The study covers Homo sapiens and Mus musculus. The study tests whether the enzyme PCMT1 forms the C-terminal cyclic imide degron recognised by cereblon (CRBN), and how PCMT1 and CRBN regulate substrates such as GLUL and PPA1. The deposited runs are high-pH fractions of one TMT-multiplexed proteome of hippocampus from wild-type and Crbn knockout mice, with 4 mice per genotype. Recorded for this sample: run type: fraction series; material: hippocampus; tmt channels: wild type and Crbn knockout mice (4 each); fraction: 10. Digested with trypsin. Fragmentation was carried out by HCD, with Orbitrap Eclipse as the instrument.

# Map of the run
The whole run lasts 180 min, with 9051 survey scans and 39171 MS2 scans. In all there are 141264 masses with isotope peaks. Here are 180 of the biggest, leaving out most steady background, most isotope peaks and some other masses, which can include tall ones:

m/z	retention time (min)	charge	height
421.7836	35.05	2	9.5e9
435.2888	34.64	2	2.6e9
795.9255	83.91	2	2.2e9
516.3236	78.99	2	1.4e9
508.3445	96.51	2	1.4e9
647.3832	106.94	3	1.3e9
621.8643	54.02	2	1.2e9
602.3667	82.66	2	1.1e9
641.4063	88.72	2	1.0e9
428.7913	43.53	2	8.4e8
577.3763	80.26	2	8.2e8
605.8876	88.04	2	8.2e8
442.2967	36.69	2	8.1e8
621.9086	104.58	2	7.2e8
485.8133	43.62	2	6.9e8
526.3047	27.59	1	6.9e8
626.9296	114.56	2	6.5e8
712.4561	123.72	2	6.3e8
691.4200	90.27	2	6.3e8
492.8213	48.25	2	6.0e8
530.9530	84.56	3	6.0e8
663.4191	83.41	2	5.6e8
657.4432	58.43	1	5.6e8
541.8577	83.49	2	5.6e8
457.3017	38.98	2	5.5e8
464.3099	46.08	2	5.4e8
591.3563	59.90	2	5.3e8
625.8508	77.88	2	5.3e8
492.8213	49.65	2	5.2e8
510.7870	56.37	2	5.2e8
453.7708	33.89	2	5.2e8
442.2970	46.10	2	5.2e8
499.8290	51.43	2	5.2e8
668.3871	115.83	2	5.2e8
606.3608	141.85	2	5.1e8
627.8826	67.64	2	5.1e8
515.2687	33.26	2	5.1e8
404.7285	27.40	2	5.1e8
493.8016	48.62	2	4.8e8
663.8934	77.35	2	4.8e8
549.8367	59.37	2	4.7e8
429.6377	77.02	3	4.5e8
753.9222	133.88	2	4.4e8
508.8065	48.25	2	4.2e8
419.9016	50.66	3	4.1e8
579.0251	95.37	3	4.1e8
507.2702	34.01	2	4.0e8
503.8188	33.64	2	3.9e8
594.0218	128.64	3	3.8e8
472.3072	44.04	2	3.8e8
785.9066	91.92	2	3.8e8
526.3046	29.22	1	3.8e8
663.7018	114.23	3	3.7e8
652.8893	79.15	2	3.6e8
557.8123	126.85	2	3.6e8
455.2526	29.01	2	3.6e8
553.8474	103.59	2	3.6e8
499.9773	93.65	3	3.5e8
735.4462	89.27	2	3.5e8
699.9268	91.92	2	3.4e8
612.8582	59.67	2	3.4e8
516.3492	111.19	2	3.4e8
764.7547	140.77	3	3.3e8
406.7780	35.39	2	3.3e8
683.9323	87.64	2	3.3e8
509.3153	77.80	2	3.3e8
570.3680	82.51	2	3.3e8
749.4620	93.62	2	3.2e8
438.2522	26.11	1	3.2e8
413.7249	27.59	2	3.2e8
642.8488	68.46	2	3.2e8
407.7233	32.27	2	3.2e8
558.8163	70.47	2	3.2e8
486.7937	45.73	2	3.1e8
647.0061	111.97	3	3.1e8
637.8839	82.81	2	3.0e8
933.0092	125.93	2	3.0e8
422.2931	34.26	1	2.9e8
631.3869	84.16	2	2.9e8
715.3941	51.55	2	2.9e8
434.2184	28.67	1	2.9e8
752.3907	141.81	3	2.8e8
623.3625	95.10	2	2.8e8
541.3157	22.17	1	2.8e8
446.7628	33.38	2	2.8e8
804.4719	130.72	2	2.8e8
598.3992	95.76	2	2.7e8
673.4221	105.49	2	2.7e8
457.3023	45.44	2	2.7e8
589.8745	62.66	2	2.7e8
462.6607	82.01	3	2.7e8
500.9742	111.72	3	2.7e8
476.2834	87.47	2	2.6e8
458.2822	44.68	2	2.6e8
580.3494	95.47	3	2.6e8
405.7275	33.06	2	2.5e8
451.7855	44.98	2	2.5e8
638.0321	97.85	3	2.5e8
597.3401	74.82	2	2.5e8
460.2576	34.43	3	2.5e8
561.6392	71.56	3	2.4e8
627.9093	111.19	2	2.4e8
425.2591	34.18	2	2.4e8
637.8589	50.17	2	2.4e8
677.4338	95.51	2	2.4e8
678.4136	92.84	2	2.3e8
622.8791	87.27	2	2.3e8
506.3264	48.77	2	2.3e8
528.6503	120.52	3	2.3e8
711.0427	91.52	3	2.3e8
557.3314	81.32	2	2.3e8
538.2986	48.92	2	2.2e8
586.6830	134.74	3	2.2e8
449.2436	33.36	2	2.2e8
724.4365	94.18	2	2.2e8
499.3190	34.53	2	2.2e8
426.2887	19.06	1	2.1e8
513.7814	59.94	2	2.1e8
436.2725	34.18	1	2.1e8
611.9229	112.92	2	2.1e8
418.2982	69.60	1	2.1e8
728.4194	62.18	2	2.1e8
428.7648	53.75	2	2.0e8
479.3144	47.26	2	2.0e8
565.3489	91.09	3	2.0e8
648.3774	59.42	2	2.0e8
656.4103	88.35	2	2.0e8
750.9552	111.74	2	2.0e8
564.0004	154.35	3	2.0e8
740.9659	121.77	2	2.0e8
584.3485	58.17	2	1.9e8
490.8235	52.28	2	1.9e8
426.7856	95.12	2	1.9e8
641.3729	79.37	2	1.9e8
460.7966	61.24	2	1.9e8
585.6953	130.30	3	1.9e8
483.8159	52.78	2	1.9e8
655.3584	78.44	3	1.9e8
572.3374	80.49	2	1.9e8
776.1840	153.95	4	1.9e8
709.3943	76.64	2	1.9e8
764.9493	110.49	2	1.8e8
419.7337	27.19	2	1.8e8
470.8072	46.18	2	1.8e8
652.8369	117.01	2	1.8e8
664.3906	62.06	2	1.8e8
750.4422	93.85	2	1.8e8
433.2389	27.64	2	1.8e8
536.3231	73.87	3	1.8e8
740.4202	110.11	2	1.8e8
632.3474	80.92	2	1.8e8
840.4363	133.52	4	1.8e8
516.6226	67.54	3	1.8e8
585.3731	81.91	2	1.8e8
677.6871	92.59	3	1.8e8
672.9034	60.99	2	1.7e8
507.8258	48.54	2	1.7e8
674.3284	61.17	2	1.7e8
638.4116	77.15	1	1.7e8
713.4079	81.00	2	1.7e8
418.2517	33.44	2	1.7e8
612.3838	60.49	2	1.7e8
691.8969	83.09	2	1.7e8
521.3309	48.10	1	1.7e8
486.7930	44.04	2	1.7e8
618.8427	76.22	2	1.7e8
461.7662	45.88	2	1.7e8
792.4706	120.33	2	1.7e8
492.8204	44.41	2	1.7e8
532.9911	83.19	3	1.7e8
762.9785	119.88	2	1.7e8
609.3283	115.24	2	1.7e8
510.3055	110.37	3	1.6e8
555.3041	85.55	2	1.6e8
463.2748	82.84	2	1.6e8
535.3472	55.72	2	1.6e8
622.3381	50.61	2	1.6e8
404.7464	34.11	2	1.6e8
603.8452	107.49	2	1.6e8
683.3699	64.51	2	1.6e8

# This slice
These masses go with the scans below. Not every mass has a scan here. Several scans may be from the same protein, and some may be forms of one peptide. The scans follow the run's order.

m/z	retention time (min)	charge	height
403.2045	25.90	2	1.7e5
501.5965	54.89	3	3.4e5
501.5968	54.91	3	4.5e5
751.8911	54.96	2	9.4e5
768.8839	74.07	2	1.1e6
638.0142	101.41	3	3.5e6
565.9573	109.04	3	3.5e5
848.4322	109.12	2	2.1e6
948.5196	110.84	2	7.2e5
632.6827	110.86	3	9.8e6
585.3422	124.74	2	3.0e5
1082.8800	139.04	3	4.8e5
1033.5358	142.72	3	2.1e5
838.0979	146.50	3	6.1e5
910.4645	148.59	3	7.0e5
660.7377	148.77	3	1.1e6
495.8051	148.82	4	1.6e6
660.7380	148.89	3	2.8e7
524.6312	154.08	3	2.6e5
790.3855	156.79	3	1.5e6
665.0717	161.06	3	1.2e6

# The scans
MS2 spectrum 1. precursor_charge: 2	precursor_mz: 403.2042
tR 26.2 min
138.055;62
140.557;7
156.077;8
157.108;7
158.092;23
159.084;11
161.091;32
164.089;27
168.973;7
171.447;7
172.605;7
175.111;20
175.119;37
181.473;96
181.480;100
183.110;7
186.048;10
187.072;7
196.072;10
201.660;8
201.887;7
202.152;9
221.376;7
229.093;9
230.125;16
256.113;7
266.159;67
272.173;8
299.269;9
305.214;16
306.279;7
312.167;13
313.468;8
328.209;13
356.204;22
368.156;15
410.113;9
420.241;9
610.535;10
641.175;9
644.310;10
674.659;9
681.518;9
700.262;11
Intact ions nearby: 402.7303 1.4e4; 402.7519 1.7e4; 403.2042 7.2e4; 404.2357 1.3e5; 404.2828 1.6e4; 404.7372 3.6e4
Peaks accounted for: -
Sequence: none found

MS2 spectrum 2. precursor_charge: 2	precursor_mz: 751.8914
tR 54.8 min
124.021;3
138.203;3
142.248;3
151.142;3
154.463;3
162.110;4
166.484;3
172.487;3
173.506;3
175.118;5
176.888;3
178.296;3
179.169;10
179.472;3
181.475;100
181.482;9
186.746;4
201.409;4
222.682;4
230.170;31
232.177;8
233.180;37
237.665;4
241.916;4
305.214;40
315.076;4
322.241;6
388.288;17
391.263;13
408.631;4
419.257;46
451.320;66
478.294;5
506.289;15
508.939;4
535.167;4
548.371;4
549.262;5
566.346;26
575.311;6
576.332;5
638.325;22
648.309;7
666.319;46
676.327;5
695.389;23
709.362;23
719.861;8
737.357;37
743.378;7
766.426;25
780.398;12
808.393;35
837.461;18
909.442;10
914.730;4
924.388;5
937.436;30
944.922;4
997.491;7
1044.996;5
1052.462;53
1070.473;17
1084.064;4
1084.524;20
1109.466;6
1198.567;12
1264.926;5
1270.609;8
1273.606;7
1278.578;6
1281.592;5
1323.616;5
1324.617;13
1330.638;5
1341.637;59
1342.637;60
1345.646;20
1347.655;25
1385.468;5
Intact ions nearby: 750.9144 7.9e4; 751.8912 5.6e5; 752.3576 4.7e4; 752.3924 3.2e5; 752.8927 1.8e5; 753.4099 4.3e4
Peaks accounted for: 451.320 -> y(1), 566.346 -> y(2), 695.389 -> y(3), 766.426 -> y(4), 837.461 -> y(5), 997.491 -> y(6), 1084.524 -> y(7), 419.257 -> b(1), 506.289 -> b(2), 666.319 -> b(3), 737.357 -> b(4), 808.393 -> b(5), 937.436 -> b(6), 1052.462 -> b(7), 648.309 -> b(3)-H2O, 391.263 -> a(1), 478.294 -> a(2), 638.325 -> a(3), 709.362 -> a(4), 780.398 -> a(5), 909.442 -> a(6), 743.378 -> precursor-NH3²⁺, 305.214 -> cleaved tag
Sequence: [+304.2071]-NSC[+57.0215]AAEDK[+304.2071]
Confidence in the match: 99%
Next best: none in contention
Protein: Glycine amidinotransferase, mitochondrial (Gatm, Q9D964)

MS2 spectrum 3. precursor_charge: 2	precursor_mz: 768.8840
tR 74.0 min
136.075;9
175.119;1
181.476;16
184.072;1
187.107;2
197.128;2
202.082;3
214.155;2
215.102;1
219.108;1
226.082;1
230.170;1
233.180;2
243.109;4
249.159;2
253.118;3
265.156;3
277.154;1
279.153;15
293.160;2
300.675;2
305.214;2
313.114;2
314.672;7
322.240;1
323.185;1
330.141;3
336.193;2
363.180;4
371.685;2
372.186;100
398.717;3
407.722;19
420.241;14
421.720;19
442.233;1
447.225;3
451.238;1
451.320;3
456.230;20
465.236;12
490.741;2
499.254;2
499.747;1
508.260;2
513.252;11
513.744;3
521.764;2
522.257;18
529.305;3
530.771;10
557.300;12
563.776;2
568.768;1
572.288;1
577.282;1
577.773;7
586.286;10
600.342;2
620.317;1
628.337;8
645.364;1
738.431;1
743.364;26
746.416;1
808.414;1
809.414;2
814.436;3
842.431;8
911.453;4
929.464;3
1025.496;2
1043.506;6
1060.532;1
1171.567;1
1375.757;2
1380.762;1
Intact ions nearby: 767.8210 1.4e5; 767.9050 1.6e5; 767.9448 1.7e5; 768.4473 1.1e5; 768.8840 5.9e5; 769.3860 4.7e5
Peaks accounted for: 253.118 -> y(2), 420.241 -> b(1), 557.300 -> b(2), 628.337 -> b(3), 743.364 -> b(4), 842.431 -> b(5), 421.720 -> b(5)²⁺, 929.464 -> b(6), 465.236 -> b(6)²⁺, 1043.506 -> b(7), 522.257 -> b(7)²⁺, 1171.567 -> b(8), 586.286 -> b(8)²⁺, 911.453 -> b(6)-H2O, 456.230 -> b(6)-H2O²⁺, 1025.496 -> b(7)-H2O, 513.252 -> b(7)-H2O²⁺, 513.744 -> b(7)-NH3²⁺, 577.282 -> b(8)-H2O²⁺, 577.773 -> b(8)-NH3²⁺, 529.305 -> a(2), 600.342 -> a(3), 814.436 -> a(5), 184.072 -> internal SN-H2O, 187.107 -> internal VS, 202.082 -> internal SN, 215.102 -> internal DV, 243.109 -> internal NQ, 249.159 -> internal LY-CO, 277.154 -> internal LY, 330.141 -> internal SNQ, 136.075 -> Imm-Y, 305.214 -> cleaved tag
Sequence: [+304.2071]-DHADVSNQLYA
Confidence in the match: 99%
Next best: none in contention
Protein: V-type proton ATPase subunit B, brain isoform (Atp6v1b2, P62814)

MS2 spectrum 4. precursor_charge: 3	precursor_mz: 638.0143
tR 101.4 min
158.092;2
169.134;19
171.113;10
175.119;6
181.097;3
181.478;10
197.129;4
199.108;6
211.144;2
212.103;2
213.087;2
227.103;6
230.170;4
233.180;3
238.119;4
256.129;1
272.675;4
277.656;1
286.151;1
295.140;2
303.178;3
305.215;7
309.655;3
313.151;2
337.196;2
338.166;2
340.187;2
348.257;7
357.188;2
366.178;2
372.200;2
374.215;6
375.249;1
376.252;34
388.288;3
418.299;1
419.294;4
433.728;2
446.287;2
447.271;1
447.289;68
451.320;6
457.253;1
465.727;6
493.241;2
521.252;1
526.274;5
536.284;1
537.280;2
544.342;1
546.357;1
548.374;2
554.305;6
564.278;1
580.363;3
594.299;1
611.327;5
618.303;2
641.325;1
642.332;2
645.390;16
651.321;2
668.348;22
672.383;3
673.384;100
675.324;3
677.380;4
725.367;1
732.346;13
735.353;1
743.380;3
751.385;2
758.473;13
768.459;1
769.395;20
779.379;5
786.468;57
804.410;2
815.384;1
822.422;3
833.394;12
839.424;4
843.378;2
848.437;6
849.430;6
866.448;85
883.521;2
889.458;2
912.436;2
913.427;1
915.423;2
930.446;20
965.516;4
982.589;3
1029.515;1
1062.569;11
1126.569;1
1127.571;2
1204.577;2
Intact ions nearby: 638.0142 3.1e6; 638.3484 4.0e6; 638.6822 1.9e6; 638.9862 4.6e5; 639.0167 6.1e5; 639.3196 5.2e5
Peaks accounted for: 175.119 -> y(1), 303.178 -> y(3), 374.215 -> y(4), 521.252 -> y(5), 618.303 -> y(6), 309.655 -> y(6)²⁺, 675.324 -> y(7), 338.166 -> y(7)²⁺, 732.346 -> y(8), 833.394 -> y(9), 930.446 -> y(10), 465.727 -> y(10)²⁺, 1029.515 -> y(11), 1126.569 -> y(12), 376.252 -> b(1), 447.289 -> b(2), 544.342 -> b(3), 673.384 -> b(4), 786.468 -> b(5), 883.521 -> b(6), 982.589 -> b(7), 158.092 -> y(1)-NH3, 286.151 -> y(3)-NH3, 357.188 -> y(4)-NH3, 457.253 -> y(5)-CH4SO, 554.305 -> y(6)-CH4SO, 277.656 -> y(6)-CH4SO²⁺, 668.348 -> y(8)-CH4SO, 769.395 -> y(9)-CH4SO, 815.384 -> y(9)-H2O, 866.448 -> y(10)-CH4SO, 912.436 -> y(10)-H2O, 913.427 -> y(10)-NH3, 433.728 -> y(10)-CH4SO²⁺, 965.516 -> y(11)-CH4SO, 1062.569 -> y(12)-CH4SO, 611.327 -> y(13)-H2O²⁺, 768.459 -> b(5)-H2O, 348.257 -> a(1), 419.294 -> a(2), 645.390 -> a(4), 758.473 -> a(5), 169.134 -> internal PV-CO, 171.113 -> internal PT-CO, 181.097 -> internal PT-H2O, 197.129 -> internal PV, 199.108 -> internal PT, 211.144 -> internal LP, 212.103 -> internal GGP, 227.103 -> internal PE, 238.119 -> internal PTG-H2O, 256.129 -> internal PTG, 313.151 -> internal PTGG, 340.187 -> internal PEL, 305.215 -> cleaved tag
Sequence: [+304.2071]-AAPELPVPTGGPM[+15.9949]AGAR
Confidence in the match: 98%
Next best: none in contention
Protein: V-type proton ATPase subunit B, brain isoform (Atp6v1b2, P62814)

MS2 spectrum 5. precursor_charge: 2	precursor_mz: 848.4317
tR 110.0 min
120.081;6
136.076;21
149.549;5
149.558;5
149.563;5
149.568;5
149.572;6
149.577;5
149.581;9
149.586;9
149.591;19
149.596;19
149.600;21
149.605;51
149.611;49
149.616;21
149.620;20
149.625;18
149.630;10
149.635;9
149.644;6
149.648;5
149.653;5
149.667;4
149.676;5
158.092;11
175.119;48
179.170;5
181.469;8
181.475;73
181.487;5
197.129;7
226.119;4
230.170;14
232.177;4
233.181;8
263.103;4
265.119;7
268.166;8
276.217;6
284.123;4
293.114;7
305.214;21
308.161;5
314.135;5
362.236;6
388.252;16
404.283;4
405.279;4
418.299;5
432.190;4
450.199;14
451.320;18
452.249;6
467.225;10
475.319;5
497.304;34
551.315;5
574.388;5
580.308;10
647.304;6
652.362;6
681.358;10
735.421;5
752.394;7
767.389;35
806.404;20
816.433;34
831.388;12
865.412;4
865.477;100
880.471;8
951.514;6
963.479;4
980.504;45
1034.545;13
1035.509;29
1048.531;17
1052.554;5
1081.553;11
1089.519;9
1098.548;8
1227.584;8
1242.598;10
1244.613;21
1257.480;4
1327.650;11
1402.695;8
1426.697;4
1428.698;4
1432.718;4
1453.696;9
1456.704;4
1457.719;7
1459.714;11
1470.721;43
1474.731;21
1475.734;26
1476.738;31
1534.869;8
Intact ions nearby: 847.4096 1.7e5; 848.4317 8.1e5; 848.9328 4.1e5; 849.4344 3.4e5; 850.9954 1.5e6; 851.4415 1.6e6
Peaks accounted for: 175.119 -> y(1), 467.225 -> y(3), 580.308 -> y(4), 681.358 -> y(5), 752.394 -> y(6), 865.477 -> y(7), 980.504 -> y(8), 1081.553 -> y(9), 1244.613 -> y(10), 452.249 -> b(1), 831.388 -> b(4), 158.092 -> y(1)-NH3, 450.199 -> y(3)-NH3, 963.479 -> y(8)-NH3, 1227.584 -> y(10)-NH3, 551.315 -> b(2)-CH4SO, 652.362 -> b(3)-CH4SO, 767.389 -> b(4)-CH4SO, 880.471 -> b(5)-CH4SO, 951.514 -> b(6)-CH4SO, 1052.554 -> b(7)-CH4SO, 1098.548 -> b(7)-H2O, 816.433 -> precursor-CH4SO²⁺, 136.076 -> Imm-Y, 305.214 -> cleaved tag
Sequence: [+304.2071]-M[+15.9949]YTDLATIYER
Confidence in the match: 99%
Next best: none in contention
Protein: V-type proton ATPase subunit B, brain isoform (Atp6v1b2, P62814) (or a close relative)

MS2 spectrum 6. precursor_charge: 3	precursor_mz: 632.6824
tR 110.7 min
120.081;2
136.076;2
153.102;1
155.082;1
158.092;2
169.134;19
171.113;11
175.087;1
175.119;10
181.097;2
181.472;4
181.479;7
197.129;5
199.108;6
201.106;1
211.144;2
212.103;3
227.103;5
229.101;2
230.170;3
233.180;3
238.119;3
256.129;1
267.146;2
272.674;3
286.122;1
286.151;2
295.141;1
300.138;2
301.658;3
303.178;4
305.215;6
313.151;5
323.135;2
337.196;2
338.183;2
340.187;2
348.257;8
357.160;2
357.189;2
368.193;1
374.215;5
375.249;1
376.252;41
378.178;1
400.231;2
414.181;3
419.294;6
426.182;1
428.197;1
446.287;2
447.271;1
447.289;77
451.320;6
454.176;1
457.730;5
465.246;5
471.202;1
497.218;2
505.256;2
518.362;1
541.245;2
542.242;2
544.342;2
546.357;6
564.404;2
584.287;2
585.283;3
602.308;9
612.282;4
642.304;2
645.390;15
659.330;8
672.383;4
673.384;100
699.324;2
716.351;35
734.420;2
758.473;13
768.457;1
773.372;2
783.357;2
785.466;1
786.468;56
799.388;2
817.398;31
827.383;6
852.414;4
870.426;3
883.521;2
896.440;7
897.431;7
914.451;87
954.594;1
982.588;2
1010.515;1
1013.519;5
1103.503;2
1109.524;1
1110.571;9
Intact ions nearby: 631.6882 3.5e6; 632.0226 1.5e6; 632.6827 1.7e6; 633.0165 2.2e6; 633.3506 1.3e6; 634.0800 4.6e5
Compared with scan 4, the neutral mass is about 16.00 Da lighter. The peaks in common include scan 4's b(3), b(4), b(5), b(6), b(7), y(1), y(3) and y(4). Moved by the same mass, divided by the ion's charge: that scan's y(5) to 505.256, y(6) to 602.308, y(6)²⁺ to 301.658, y(7) to 659.330, y(8) to 716.351.
Peaks accounted for: 175.119 -> y(1), 303.178 -> y(3), 374.215 -> y(4), 505.256 -> y(5), 602.308 -> y(6), 301.658 -> y(6)²⁺, 659.330 -> y(7), 716.351 -> y(8), 817.398 -> y(9), 914.451 -> y(10), 457.730 -> y(10)²⁺, 1013.519 -> y(11), 1110.571 -> y(12), 376.252 -> b(1), 447.289 -> b(2), 544.342 -> b(3), 673.384 -> b(4), 786.468 -> b(5), 883.521 -> b(6), 982.588 -> b(7), 158.092 -> y(1)-NH3, 286.151 -> y(3)-NH3, 357.189 -> y(4)-NH3, 585.283 -> y(6)-NH3, 642.304 -> y(7)-NH3, 699.324 -> y(8)-NH3, 799.388 -> y(9)-H2O, 896.440 -> y(10)-H2O, 897.431 -> y(10)-NH3, 768.457 -> b(5)-H2O, 348.257 -> a(1), 419.294 -> a(2), 645.390 -> a(4), 758.473 -> a(5), 954.594 -> a(7), 155.082 -> internal GP, 169.134 -> internal PV-CO, 171.113 -> internal PT-CO, 181.097 -> internal PT-H2O, 197.129 -> internal PV, 199.108 -> internal PT, 201.106 -> internal PM-CO, 211.144 -> internal LP, 212.103 -> internal GGP, 227.103 -> internal PE, 229.101 -> internal PM, 238.119 -> internal PTG-H2O, 256.129 -> internal PTG, 286.122 -> internal GPM, 300.138 -> internal PMA, 313.151 -> internal PTGG, 340.187 -> internal PEL, 357.160 -> internal GPMA, 428.197 -> internal PMAGA, 541.245 -> internal PTGGPM, 305.215 -> cleaved tag
Sequence: [+304.2071]-AAPELPVPTGGPMAGAR
Confidence in the match: 99%
Next best: none in contention
Protein: V-type proton ATPase subunit B, brain isoform (Atp6v1b2, P62814)

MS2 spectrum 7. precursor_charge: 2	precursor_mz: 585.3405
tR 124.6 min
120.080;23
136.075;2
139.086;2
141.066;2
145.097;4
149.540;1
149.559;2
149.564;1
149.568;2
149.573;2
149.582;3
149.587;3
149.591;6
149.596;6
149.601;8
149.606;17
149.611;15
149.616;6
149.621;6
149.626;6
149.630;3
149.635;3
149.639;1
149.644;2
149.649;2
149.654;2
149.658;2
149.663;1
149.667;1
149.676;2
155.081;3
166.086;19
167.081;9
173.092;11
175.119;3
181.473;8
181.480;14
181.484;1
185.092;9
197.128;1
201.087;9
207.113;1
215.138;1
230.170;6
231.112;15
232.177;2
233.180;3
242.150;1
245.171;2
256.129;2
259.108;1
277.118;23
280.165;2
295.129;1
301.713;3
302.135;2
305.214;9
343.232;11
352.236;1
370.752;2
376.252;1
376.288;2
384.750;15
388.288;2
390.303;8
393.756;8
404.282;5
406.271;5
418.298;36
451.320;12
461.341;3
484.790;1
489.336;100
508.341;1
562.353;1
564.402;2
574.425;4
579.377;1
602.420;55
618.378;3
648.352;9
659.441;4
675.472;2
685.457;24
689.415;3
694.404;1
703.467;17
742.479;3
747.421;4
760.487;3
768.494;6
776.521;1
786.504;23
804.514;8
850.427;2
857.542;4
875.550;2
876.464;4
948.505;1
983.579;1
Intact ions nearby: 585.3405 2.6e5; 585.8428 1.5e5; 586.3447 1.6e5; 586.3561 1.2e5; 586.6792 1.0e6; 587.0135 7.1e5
Peaks accounted for: 166.086 -> y(1), 295.129 -> y(2), 418.298 -> b(1), 489.336 -> b(2), 602.420 -> b(3), 703.467 -> b(4), 804.514 -> b(5), 875.550 -> b(6), 277.118 -> y(2)-H2O, 685.457 -> b(4)-H2O, 786.504 -> b(5)-H2O, 857.542 -> b(6)-H2O, 390.303 -> a(1), 461.341 -> a(2), 574.425 -> a(3), 675.472 -> a(4), 776.521 -> a(5), 145.097 -> internal TA-CO, 155.081 -> internal TA-H2O, 173.092 -> internal TA, 197.128 -> internal LT-H2O, 201.087 -> internal AE, 215.138 -> internal LT, 302.135 -> internal TAE, 120.080 -> Imm-F, 305.214 -> cleaved tag
Sequence: [+304.2071]-LALTTAEF
Confidence in the match: 99%
Next best: none in contention
Protein: V-type proton ATPase subunit B, brain isoform (Atp6v1b2, P62814) (or a close relative)

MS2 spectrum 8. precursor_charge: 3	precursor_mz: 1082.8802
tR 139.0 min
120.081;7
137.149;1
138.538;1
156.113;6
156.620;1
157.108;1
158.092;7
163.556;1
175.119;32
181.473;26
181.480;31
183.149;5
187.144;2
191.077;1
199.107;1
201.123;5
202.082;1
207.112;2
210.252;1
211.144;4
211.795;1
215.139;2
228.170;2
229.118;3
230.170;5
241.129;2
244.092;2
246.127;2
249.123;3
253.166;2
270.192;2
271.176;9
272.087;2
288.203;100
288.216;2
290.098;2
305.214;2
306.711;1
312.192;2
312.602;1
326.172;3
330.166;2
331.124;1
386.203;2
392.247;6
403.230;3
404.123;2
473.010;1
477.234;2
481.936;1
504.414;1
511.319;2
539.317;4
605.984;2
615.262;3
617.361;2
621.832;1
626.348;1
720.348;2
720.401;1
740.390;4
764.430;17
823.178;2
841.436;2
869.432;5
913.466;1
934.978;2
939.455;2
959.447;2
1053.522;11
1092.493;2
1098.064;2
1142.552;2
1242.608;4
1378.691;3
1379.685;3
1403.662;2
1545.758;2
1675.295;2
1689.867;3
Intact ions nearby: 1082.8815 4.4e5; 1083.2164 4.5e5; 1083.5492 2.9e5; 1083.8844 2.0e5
Peaks accounted for: 175.119 -> y(1), 288.203 -> y(2), 403.230 -> y(3), 617.361 -> y(5), 764.430 -> y(6), 1053.522 -> y(9), 1378.691 -> y(12), 1689.867 -> y(15), 392.247 -> b(1), 539.317 -> b(2), 626.348 -> b(3), 740.390 -> b(4), 869.432 -> b(5), 1142.552 -> b(7), 934.978 -> b(14)²⁺, 157.108 -> y(1)-H2O, 158.092 -> y(1)-NH3, 270.192 -> y(2)-H2O, 271.176 -> y(2)-NH3, 386.203 -> y(3)-NH3, 511.319 -> a(2), 841.436 -> a(5), 183.149 -> internal PI-CO, 187.144 -> internal IT-CO, 199.107 -> internal TP, 201.123 -> internal ID-CO, 202.082 -> internal SN, 211.144 -> internal PI, 215.139 -> internal IT, 229.118 -> internal ID, 244.092 -> internal NE, 249.123 -> internal FT, 272.087 -> internal DSS-H2O, 290.098 -> internal DSS, 312.192 -> internal PIT, 326.172 -> internal PID, 330.166 -> internal TLD, 331.124 -> internal SNE, 404.123 -> internal NEC[+57.0215], 477.234 -> internal DFTL, 615.262 -> internal PIDSSD, 120.081 -> Imm-F, 305.214 -> cleaved tag, 1379.685 -> y(12)+i
Sequence: [+304.2071]-SFSNEC[+57.0215]LGTTRPITPIDSSDFTLDIR
Confidence in the match: 99%
Next best: none in contention
Protein: Peptidyl-glycine alpha-amidating monooxygenase (Pam, P97467)

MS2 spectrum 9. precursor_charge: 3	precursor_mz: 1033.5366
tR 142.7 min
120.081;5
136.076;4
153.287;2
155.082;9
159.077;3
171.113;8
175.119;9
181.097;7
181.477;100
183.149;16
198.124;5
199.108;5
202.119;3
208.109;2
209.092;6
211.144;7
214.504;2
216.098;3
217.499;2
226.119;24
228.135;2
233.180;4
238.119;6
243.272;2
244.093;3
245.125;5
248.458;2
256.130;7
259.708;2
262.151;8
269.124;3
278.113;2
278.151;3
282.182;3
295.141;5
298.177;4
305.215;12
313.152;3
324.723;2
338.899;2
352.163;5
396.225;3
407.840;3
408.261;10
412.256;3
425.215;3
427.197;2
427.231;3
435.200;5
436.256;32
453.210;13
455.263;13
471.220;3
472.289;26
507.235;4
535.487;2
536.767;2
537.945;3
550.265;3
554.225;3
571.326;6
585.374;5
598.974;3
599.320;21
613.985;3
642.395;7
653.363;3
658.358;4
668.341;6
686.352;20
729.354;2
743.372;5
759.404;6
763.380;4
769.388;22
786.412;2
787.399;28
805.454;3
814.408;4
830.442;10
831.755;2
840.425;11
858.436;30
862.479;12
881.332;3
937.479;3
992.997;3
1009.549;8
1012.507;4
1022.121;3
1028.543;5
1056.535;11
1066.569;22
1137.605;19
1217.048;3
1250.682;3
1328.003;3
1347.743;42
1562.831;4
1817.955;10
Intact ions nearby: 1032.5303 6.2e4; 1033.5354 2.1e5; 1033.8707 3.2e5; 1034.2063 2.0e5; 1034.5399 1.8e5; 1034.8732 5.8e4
Peaks accounted for: 175.119 -> y(1), 262.151 -> y(2), 472.289 -> y(4), 585.374 -> y(5), 642.395 -> y(6), 805.454 -> y(7), 862.479 -> y(8), 1009.549 -> y(9), 1066.569 -> y(10), 1137.605 -> y(11), 1250.682 -> y(12), 1347.743 -> y(13), 1562.831 -> y(16), 1817.955 -> y(19), 436.256 -> b(1), 599.320 -> b(2), 686.352 -> b(3), 787.399 -> b(4), 858.436 -> b(5), 1056.535 -> b(7), 245.125 -> y(2)-NH3, 455.263 -> y(4)-NH3, 228.135 -> y(4)-NH3²⁺, 668.341 -> b(3)-H2O, 769.388 -> b(4)-H2O, 840.425 -> b(5)-H2O, 937.479 -> b(6)-H2O, 408.261 -> a(1), 571.326 -> a(2), 658.358 -> a(3), 759.404 -> a(4), 830.442 -> a(5), 1028.543 -> a(7), 155.082 -> internal PG, 159.077 -> internal GT, 171.113 -> internal GL, 181.097 -> internal PT-H2O, 183.149 -> internal PL-CO, 198.124 -> internal PQ-CO, 199.108 -> internal PT, 211.144 -> internal PL, 216.098 -> internal GTG, 226.119 -> internal PQ, 238.119 -> internal PGT-H2O, 256.130 -> internal PGT, 278.113 -> internal GYG, 282.182 -> internal PLA, 298.177 -> internal PIS, 313.152 -> internal PGTG, 471.220 -> internal PGTGGT, 120.081 -> Imm-F, 136.076 -> Imm-Y, 305.215 -> cleaved tag
Sequence: [+304.2071]-MYSTAPTPQPGTGGTPLAGFGYGLPISR
Confidence in the match: 99%
Next best: none in contention
Protein: [Pyruvate dehydrogenase (acetyl-transferring)] kinase isozyme 2, mitochondrial (Pdk2, Q9JK42)

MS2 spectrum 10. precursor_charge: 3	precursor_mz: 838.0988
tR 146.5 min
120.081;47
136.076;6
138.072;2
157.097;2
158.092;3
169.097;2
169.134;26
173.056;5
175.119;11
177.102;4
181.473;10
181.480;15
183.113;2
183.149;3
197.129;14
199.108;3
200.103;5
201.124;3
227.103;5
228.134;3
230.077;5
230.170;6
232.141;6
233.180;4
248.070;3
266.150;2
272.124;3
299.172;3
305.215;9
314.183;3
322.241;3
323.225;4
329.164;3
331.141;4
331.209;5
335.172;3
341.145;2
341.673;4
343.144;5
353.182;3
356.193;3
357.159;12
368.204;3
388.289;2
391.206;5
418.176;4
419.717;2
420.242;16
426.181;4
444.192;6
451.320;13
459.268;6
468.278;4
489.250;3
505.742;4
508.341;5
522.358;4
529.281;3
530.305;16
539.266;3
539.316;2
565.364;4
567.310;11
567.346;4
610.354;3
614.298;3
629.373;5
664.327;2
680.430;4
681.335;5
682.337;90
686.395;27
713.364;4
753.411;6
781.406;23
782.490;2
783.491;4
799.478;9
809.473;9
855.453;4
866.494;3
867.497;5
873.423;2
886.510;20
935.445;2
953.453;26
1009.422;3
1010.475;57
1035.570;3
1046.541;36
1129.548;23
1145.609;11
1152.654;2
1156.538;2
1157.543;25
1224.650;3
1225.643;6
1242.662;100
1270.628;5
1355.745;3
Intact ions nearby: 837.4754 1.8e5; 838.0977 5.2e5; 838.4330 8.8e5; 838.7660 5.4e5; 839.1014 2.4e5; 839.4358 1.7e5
Peaks accounted for: 175.119 -> y(1), 232.141 -> y(2), 331.209 -> y(3), 459.268 -> y(4), 530.305 -> y(5), 629.373 -> y(6), 686.395 -> y(7), 799.478 -> y(8), 886.510 -> y(9), 1046.541 -> y(10), 1145.609 -> y(11), 1242.662 -> y(12), 1355.745 -> y(13), 420.242 -> b(1), 567.310 -> b(2), 682.337 -> b(3), 781.406 -> b(4), 953.453 -> b(6), 1010.475 -> b(7), 1157.543 -> b(8), 1270.628 -> b(9), 158.092 -> y(1)-NH3, 314.183 -> y(3)-NH3, 1224.650 -> y(12)-H2O, 1225.643 -> y(12)-NH3, 664.327 -> b(3)-H2O, 935.445 -> b(6)-H2O, 539.316 -> a(2), 753.411 -> a(4), 1129.548 -> a(8), 157.097 -> internal VG, 169.134 -> internal PV-CO, 173.056 -> internal GD, 183.113 -> internal SL-H2O, 197.129 -> internal PV, 200.103 -> internal AQ, 201.124 -> internal SL, 228.134 -> internal QV, 230.077 -> internal GDG, 248.070 -> internal C[+57.0215]S, 272.124 -> internal DVG, 299.172 -> internal VAQ, 356.193 -> internal GVAQ, 357.159 -> internal PVC[+57.0215], 418.176 -> internal C[+57.0215]SLG, 444.192 -> internal PVC[+57.0215]S, 614.298 -> internal PVC[+57.0215]SLG, 120.081 -> Imm-F, 305.215 -> cleaved tag
Sequence: [+304.2071]-DFDVGDGFIPVC[+57.0215]SLGVAQVGR
Confidence in the match: 99%
Next best: none in contention
Protein: Ryanodine receptor 2 (Ryr2, E9Q401)

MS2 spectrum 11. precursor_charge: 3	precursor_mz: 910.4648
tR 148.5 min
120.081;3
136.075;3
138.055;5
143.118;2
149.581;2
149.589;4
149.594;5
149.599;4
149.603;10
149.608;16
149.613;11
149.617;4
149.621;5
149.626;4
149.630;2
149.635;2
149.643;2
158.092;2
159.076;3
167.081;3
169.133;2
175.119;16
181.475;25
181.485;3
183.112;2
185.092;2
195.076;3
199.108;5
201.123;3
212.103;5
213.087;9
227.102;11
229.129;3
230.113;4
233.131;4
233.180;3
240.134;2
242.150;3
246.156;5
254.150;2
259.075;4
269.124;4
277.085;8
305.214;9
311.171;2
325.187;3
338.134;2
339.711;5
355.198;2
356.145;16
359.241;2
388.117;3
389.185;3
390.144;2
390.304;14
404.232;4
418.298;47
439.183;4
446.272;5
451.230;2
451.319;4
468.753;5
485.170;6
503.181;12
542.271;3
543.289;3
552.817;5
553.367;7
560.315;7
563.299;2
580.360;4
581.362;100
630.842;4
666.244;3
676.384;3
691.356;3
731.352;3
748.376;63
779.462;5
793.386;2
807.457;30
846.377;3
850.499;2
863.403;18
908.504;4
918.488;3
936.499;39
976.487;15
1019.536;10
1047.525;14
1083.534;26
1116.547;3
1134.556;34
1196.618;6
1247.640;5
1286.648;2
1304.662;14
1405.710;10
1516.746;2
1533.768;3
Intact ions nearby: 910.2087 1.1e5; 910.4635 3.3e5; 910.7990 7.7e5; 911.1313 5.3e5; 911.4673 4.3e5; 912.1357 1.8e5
Peaks accounted for: 175.119 -> y(1), 246.156 -> y(2), 359.241 -> y(3), 446.272 -> y(4), 560.315 -> y(5), 691.356 -> y(6), 748.376 -> y(7), 863.403 -> y(8), 976.487 -> y(9), 1047.525 -> y(10), 1134.556 -> y(11), 1247.640 -> y(12), 1304.662 -> y(13), 1405.710 -> y(14), 1533.768 -> y(15), 418.298 -> b(1), 581.362 -> b(2), 807.457 -> b(4), 936.499 -> b(5), 1083.534 -> b(6), 1196.618 -> b(7), 158.092 -> y(1)-NH3, 229.129 -> y(2)-NH3, 543.289 -> y(5)-NH3, 731.352 -> y(7)-NH3, 846.377 -> y(8)-NH3, 1116.547 -> y(11)-H2O, 1286.648 -> y(13)-H2O, 1516.746 -> y(15)-NH3, 918.488 -> b(5)-H2O, 1019.536 -> b(6)-CH4SO, 390.304 -> a(1), 553.367 -> a(2), 779.462 -> a(4), 908.504 -> a(5), 159.076 -> internal TG, 183.112 -> internal IS-H2O, 199.108 -> internal PE-CO, 201.123 -> internal IS, 212.103 -> internal QT-H2O, 227.102 -> internal PE, 230.113 -> internal QT, 242.150 -> internal IQ, 259.075 -> internal EM[+15.9949]-H2O, 277.085 -> internal EM[+15.9949], 338.134 -> internal PEE-H2O, 356.145 -> internal PEE, 389.185 -> internal M[+15.9949]IQ, 390.144 -> internal GMNS, 503.181 -> internal PEEM[+15.9949], 136.075 -> Imm-Y, 305.214 -> cleaved tag
Sequence: [+304.2071]-IYPEEM[+15.9949]IQTGISAIDGMNSIAR
Confidence in the match: 99%
Next best: none in contention
Protein: V-type proton ATPase subunit B, brain isoform (Atp6v1b2, P62814)

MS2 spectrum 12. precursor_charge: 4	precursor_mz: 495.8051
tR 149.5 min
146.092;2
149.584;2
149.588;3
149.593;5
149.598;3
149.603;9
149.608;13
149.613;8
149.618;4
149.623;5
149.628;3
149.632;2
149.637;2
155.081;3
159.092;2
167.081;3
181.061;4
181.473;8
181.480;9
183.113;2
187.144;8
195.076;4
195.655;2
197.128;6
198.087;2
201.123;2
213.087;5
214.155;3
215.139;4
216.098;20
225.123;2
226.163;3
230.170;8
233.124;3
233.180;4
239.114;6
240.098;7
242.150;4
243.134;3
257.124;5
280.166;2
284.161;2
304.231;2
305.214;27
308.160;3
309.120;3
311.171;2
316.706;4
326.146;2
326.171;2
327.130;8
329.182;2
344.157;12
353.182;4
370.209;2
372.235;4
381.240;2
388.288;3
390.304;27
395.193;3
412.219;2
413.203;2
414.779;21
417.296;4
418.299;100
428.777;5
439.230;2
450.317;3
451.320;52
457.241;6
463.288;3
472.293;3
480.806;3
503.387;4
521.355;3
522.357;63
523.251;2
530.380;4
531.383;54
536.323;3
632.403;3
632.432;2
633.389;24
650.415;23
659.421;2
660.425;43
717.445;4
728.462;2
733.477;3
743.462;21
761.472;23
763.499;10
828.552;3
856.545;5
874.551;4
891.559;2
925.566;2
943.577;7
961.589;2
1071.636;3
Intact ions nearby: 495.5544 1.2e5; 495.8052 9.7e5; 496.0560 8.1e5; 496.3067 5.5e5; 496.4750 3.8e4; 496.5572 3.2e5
Peaks accounted for: 451.320 -> y(1), 226.163 -> y(1)²⁺, 522.357 -> y(2), 650.415 -> y(3), 763.499 -> y(4), 891.559 -> y(5), 418.299 -> b(1), 531.383 -> b(2), 660.425 -> b(3), 761.472 -> b(4), 874.551 -> b(5), 961.589 -> b(6), 632.403 -> y(3)-H2O, 633.389 -> y(3)-NH3, 743.462 -> b(4)-H2O, 856.545 -> b(5)-H2O, 943.577 -> b(6)-H2O, 1071.636 -> b(7)-H2O, 390.304 -> a(1), 503.387 -> a(2), 632.432 -> a(3), 733.477 -> a(4), 183.113 -> internal LS-H2O, 187.144 -> internal TL-CO, 197.128 -> internal TL-H2O, 198.087 -> internal SQ-H2O, 201.123 -> internal LS, 214.155 -> internal QL-CO, 215.139 -> internal TL, 216.098 -> internal SQ, 225.123 -> internal IE-H2O, 242.150 -> internal QL, 243.134 -> internal IE, 257.124 -> internal QQ, 311.171 -> internal LSQ-H2O, 326.146 -> internal SQQ-H2O, 329.182 -> internal LSQ, 344.157 -> internal SQQ, 370.209 -> internal QQL, 457.241 -> internal LSQQ, 305.214 -> cleaved tag
Sequence: [+304.2071]-IIETLSQQLQAK[+304.2071]
Confidence in the match: 99%
Next best: none in contention
Protein: Prefoldin subunit 2 (Pfdn2, O70591)

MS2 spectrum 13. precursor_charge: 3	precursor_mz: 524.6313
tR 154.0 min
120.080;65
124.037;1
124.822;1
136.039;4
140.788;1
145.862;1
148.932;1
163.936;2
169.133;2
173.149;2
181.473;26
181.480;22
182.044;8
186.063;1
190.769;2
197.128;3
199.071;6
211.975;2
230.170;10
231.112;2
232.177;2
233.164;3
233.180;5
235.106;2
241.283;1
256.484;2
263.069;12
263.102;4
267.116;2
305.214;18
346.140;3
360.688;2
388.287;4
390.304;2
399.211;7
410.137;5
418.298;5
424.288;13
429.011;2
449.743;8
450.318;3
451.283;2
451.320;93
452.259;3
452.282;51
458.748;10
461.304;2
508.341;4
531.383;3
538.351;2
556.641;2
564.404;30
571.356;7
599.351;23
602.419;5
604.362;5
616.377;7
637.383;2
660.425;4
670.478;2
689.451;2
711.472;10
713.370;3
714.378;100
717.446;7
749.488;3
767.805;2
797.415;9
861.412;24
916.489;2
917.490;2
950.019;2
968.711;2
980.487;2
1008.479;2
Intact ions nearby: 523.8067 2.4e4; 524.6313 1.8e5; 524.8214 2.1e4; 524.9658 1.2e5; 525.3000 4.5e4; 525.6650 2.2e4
Peaks accounted for: 451.320 -> y(1), 564.404 -> y(2), 711.472 -> y(3), 452.282 -> b(1), 599.351 -> b(2), 714.378 -> b(3), 861.412 -> b(4), 1008.479 -> b(5), 797.415 -> b(4)-CH4SO, 424.288 -> a(1), 571.356 -> a(2), 980.487 -> a(5), 235.106 -> internal FD-CO, 263.069 -> internal DM[+15.9949], 263.102 -> internal FD, 410.137 -> internal FDM[+15.9949], 120.080 -> Imm-F, 305.214 -> cleaved tag
Sequence: [+304.2071]-FFDM[+15.9949]FLK[+304.2071]
Confidence in the match: 99%
Next best: none in contention
Protein: Ryanodine receptor 2 (Ryr2, E9Q401) (or a close relative)

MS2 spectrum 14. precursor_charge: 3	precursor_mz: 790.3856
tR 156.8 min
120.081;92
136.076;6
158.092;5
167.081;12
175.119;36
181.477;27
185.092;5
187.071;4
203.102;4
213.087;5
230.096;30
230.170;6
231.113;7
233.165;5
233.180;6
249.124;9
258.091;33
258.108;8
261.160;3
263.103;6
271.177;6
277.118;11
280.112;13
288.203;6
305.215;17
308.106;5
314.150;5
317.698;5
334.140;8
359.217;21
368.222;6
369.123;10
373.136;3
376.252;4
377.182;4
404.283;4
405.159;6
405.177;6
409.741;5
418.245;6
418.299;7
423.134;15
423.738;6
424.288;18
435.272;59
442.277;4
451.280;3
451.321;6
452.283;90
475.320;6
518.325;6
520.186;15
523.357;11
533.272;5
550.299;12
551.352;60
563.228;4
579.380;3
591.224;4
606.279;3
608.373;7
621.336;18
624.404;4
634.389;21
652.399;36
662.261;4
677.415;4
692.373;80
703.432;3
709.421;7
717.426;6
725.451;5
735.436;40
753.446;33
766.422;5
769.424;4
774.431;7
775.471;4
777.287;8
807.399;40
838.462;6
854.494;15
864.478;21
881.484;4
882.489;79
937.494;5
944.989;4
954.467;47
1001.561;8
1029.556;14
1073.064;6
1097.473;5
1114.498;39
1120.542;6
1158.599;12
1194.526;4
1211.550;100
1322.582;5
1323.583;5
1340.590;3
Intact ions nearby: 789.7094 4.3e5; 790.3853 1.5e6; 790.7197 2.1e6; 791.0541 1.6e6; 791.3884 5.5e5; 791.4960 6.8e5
Peaks accounted for: 175.119 -> y(1), 288.203 -> y(2), 435.272 -> y(3), 550.299 -> y(4), 621.336 -> y(5), 692.373 -> y(6), 807.399 -> y(7), 954.467 -> y(8), 1114.498 -> y(9), 1211.550 -> y(10), 606.279 -> y(10)²⁺, 1340.590 -> y(11), 452.283 -> b(1), 551.352 -> b(2), 652.399 -> b(3), 753.446 -> b(4), 882.489 -> b(5), 1029.556 -> b(6), 1158.599 -> b(7), 158.092 -> y(1)-NH3, 271.177 -> y(2)-NH3, 418.245 -> y(3)-NH3, 533.272 -> y(4)-NH3, 1097.473 -> y(9)-NH3, 1194.526 -> y(10)-NH3, 1322.582 -> y(11)-H2O, 634.389 -> b(3)-H2O, 735.436 -> b(4)-H2O, 864.478 -> b(5)-H2O, 424.288 -> a(1), 523.357 -> a(2), 624.404 -> a(3), 725.451 -> a(4), 854.494 -> a(5), 1001.561 -> a(6), 185.092 -> internal TT-H2O, 187.071 -> internal DA, 203.102 -> internal TT, 230.096 -> internal PC[+57.0215]-CO, 233.165 -> internal FI-CO, 249.124 -> internal EF-CO, 258.091 -> internal PC[+57.0215], 258.108 -> internal DAA, 261.160 -> internal FI, 263.103 -> internal FD, 277.118 -> internal EF, 280.112 -> internal C[+57.0215]F-CO, 308.106 -> internal C[+57.0215]F, 334.140 -> internal FDA, 373.136 -> internal DAAD, 405.159 -> internal PC[+57.0215]F, 405.177 -> internal FDAA, 423.134 -> internal C[+57.0215]FD, 520.186 -> internal PC[+57.0215]FD, 591.224 -> internal PC[+57.0215]FDA, 662.261 -> internal PC[+57.0215]FDAA, 120.081 -> Imm-F, 305.215 -> cleaved tag, 1323.583 -> y(11)-H2O+i
Sequence: [+304.2071]-FVTTEFEPC[+57.0215]FDAADFIR
Confidence in the match: 99%
Next best: none in contention
Protein: Glycine amidinotransferase, mitochondrial (Gatm, Q9D964)

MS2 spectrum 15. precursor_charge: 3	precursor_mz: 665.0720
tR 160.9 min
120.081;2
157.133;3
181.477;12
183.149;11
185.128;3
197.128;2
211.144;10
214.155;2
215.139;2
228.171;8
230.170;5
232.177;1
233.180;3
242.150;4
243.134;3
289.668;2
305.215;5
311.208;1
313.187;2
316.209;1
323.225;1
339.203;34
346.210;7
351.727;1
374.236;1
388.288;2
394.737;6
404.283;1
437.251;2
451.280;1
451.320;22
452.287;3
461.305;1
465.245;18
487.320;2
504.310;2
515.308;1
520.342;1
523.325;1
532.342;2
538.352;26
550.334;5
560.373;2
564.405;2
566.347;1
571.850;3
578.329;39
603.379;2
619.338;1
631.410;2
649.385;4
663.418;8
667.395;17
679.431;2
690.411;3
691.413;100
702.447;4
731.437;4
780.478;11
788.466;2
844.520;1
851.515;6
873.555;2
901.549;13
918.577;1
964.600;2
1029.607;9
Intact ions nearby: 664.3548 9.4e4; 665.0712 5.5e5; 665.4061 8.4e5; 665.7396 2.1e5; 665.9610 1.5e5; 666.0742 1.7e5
Peaks accounted for: 451.320 -> y(1), 538.352 -> y(2), 667.395 -> y(3), 780.478 -> y(4), 851.515 -> y(5), 964.600 -> y(6), 603.379 -> y(8)²⁺, 465.245 -> b(1), 578.329 -> b(2), 691.413 -> b(3), 788.466 -> b(4), 901.549 -> b(5), 1029.607 -> b(6), 520.342 -> y(2)-H2O, 649.385 -> y(3)-H2O, 437.251 -> a(1), 550.334 -> a(2), 663.418 -> a(3), 873.555 -> a(5), 157.133 -> internal LA-CO, 183.149 -> internal LP-CO, 185.128 -> internal LA, 211.144 -> internal LP, 214.155 -> internal LQ-CO, 215.139 -> internal LE-CO, 242.150 -> internal LQ, 243.134 -> internal LE, 313.187 -> internal QLA, 339.203 -> internal PLQ, 452.287 -> internal LPLQ, 523.325 -> internal PLQLA, 305.215 -> cleaved tag
Sequence: [+304.2071]-C[+57.0215]LLPLQLALESK[+304.2071]
Confidence in the match: 99%
Next best: none in contention
Protein: Brefeldin A-inhibited guanine nucleotide-exchange protein 3 (Arfgef3, Q3UGY8)

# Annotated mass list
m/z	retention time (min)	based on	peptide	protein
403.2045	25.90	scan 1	unlabelled	-
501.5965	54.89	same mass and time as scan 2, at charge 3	[+304.2071]-NSC[+57.0215]AAEDK[+304.2071]	Gatm
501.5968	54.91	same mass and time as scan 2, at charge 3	[+304.2071]-NSC[+57.0215]AAEDK[+304.2071]	Gatm
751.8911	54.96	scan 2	[+304.2071]-NSC[+57.0215]AAEDK[+304.2071]	Gatm
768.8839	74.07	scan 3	[+304.2071]-DHADVSNQLYA	Atp6v1b2
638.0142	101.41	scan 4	[+304.2071]-AAPELPVPTGGPM[+15.9949]AGAR	Atp6v1b2
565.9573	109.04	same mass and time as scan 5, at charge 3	[+304.2071]-M[+15.9949]YTDLATIYER	Atp6v1b2 (or a close relative)
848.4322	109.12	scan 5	[+304.2071]-M[+15.9949]YTDLATIYER	Atp6v1b2 (or a close relative)
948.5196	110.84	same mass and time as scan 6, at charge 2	[+304.2071]-AAPELPVPTGGPMAGAR	Atp6v1b2
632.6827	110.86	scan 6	[+304.2071]-AAPELPVPTGGPMAGAR	Atp6v1b2
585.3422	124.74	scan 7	[+304.2071]-LALTTAEF	Atp6v1b2 (or a close relative)
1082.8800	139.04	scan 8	[+304.2071]-SFSNEC[+57.0215]LGTTRPITPIDSSDFTLDIR	Pam
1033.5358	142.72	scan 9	[+304.2071]-MYSTAPTPQPGTGGTPLAGFGYGLPISR	Pdk2
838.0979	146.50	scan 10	[+304.2071]-DFDVGDGFIPVC[+57.0215]SLGVAQVGR	Ryr2
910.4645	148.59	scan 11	[+304.2071]-IYPEEM[+15.9949]IQTGISAIDGMNSIAR	Atp6v1b2
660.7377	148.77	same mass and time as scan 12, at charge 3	[+304.2071]-IIETLSQQLQAK[+304.2071]	Pfdn2
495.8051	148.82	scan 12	[+304.2071]-IIETLSQQLQAK[+304.2071]	Pfdn2
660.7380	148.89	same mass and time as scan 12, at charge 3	[+304.2071]-IIETLSQQLQAK[+304.2071]	Pfdn2
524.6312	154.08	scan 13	[+304.2071]-FFDM[+15.9949]FLK[+304.2071]	Ryr2 (or a close relative)
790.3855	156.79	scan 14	[+304.2071]-FVTTEFEPC[+57.0215]FDAADFIR	Gatm
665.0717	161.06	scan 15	[+304.2071]-C[+57.0215]LLPLQLALESK[+304.2071]	Arfgef3

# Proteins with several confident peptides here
- Scans 2 and 14: 2 peptides of Glycine amidinotransferase, mitochondrial (Gatm, Q9D964). These scans cover residues 48-55 and 244-260 of its 423 residues.
- Scans 3, 4, 5, 6, 7 and 11: 5 peptides of V-type proton ATPase subunit B, brain isoform (Atp6v1b2, P62814). These scans cover residues 13-29, 164-185, 277-284, 327-337 and 414-424 of its 511 residues. 2 of the peptides could also come from a close relative.
- Scans 10 and 13: 2 peptides of Ryanodine receptor 2 (Ryr2, E9Q401). These scans cover residues 1194-1214 and 4015-4021 of its 4966 residues. 1 of the peptides could also come from a close relative.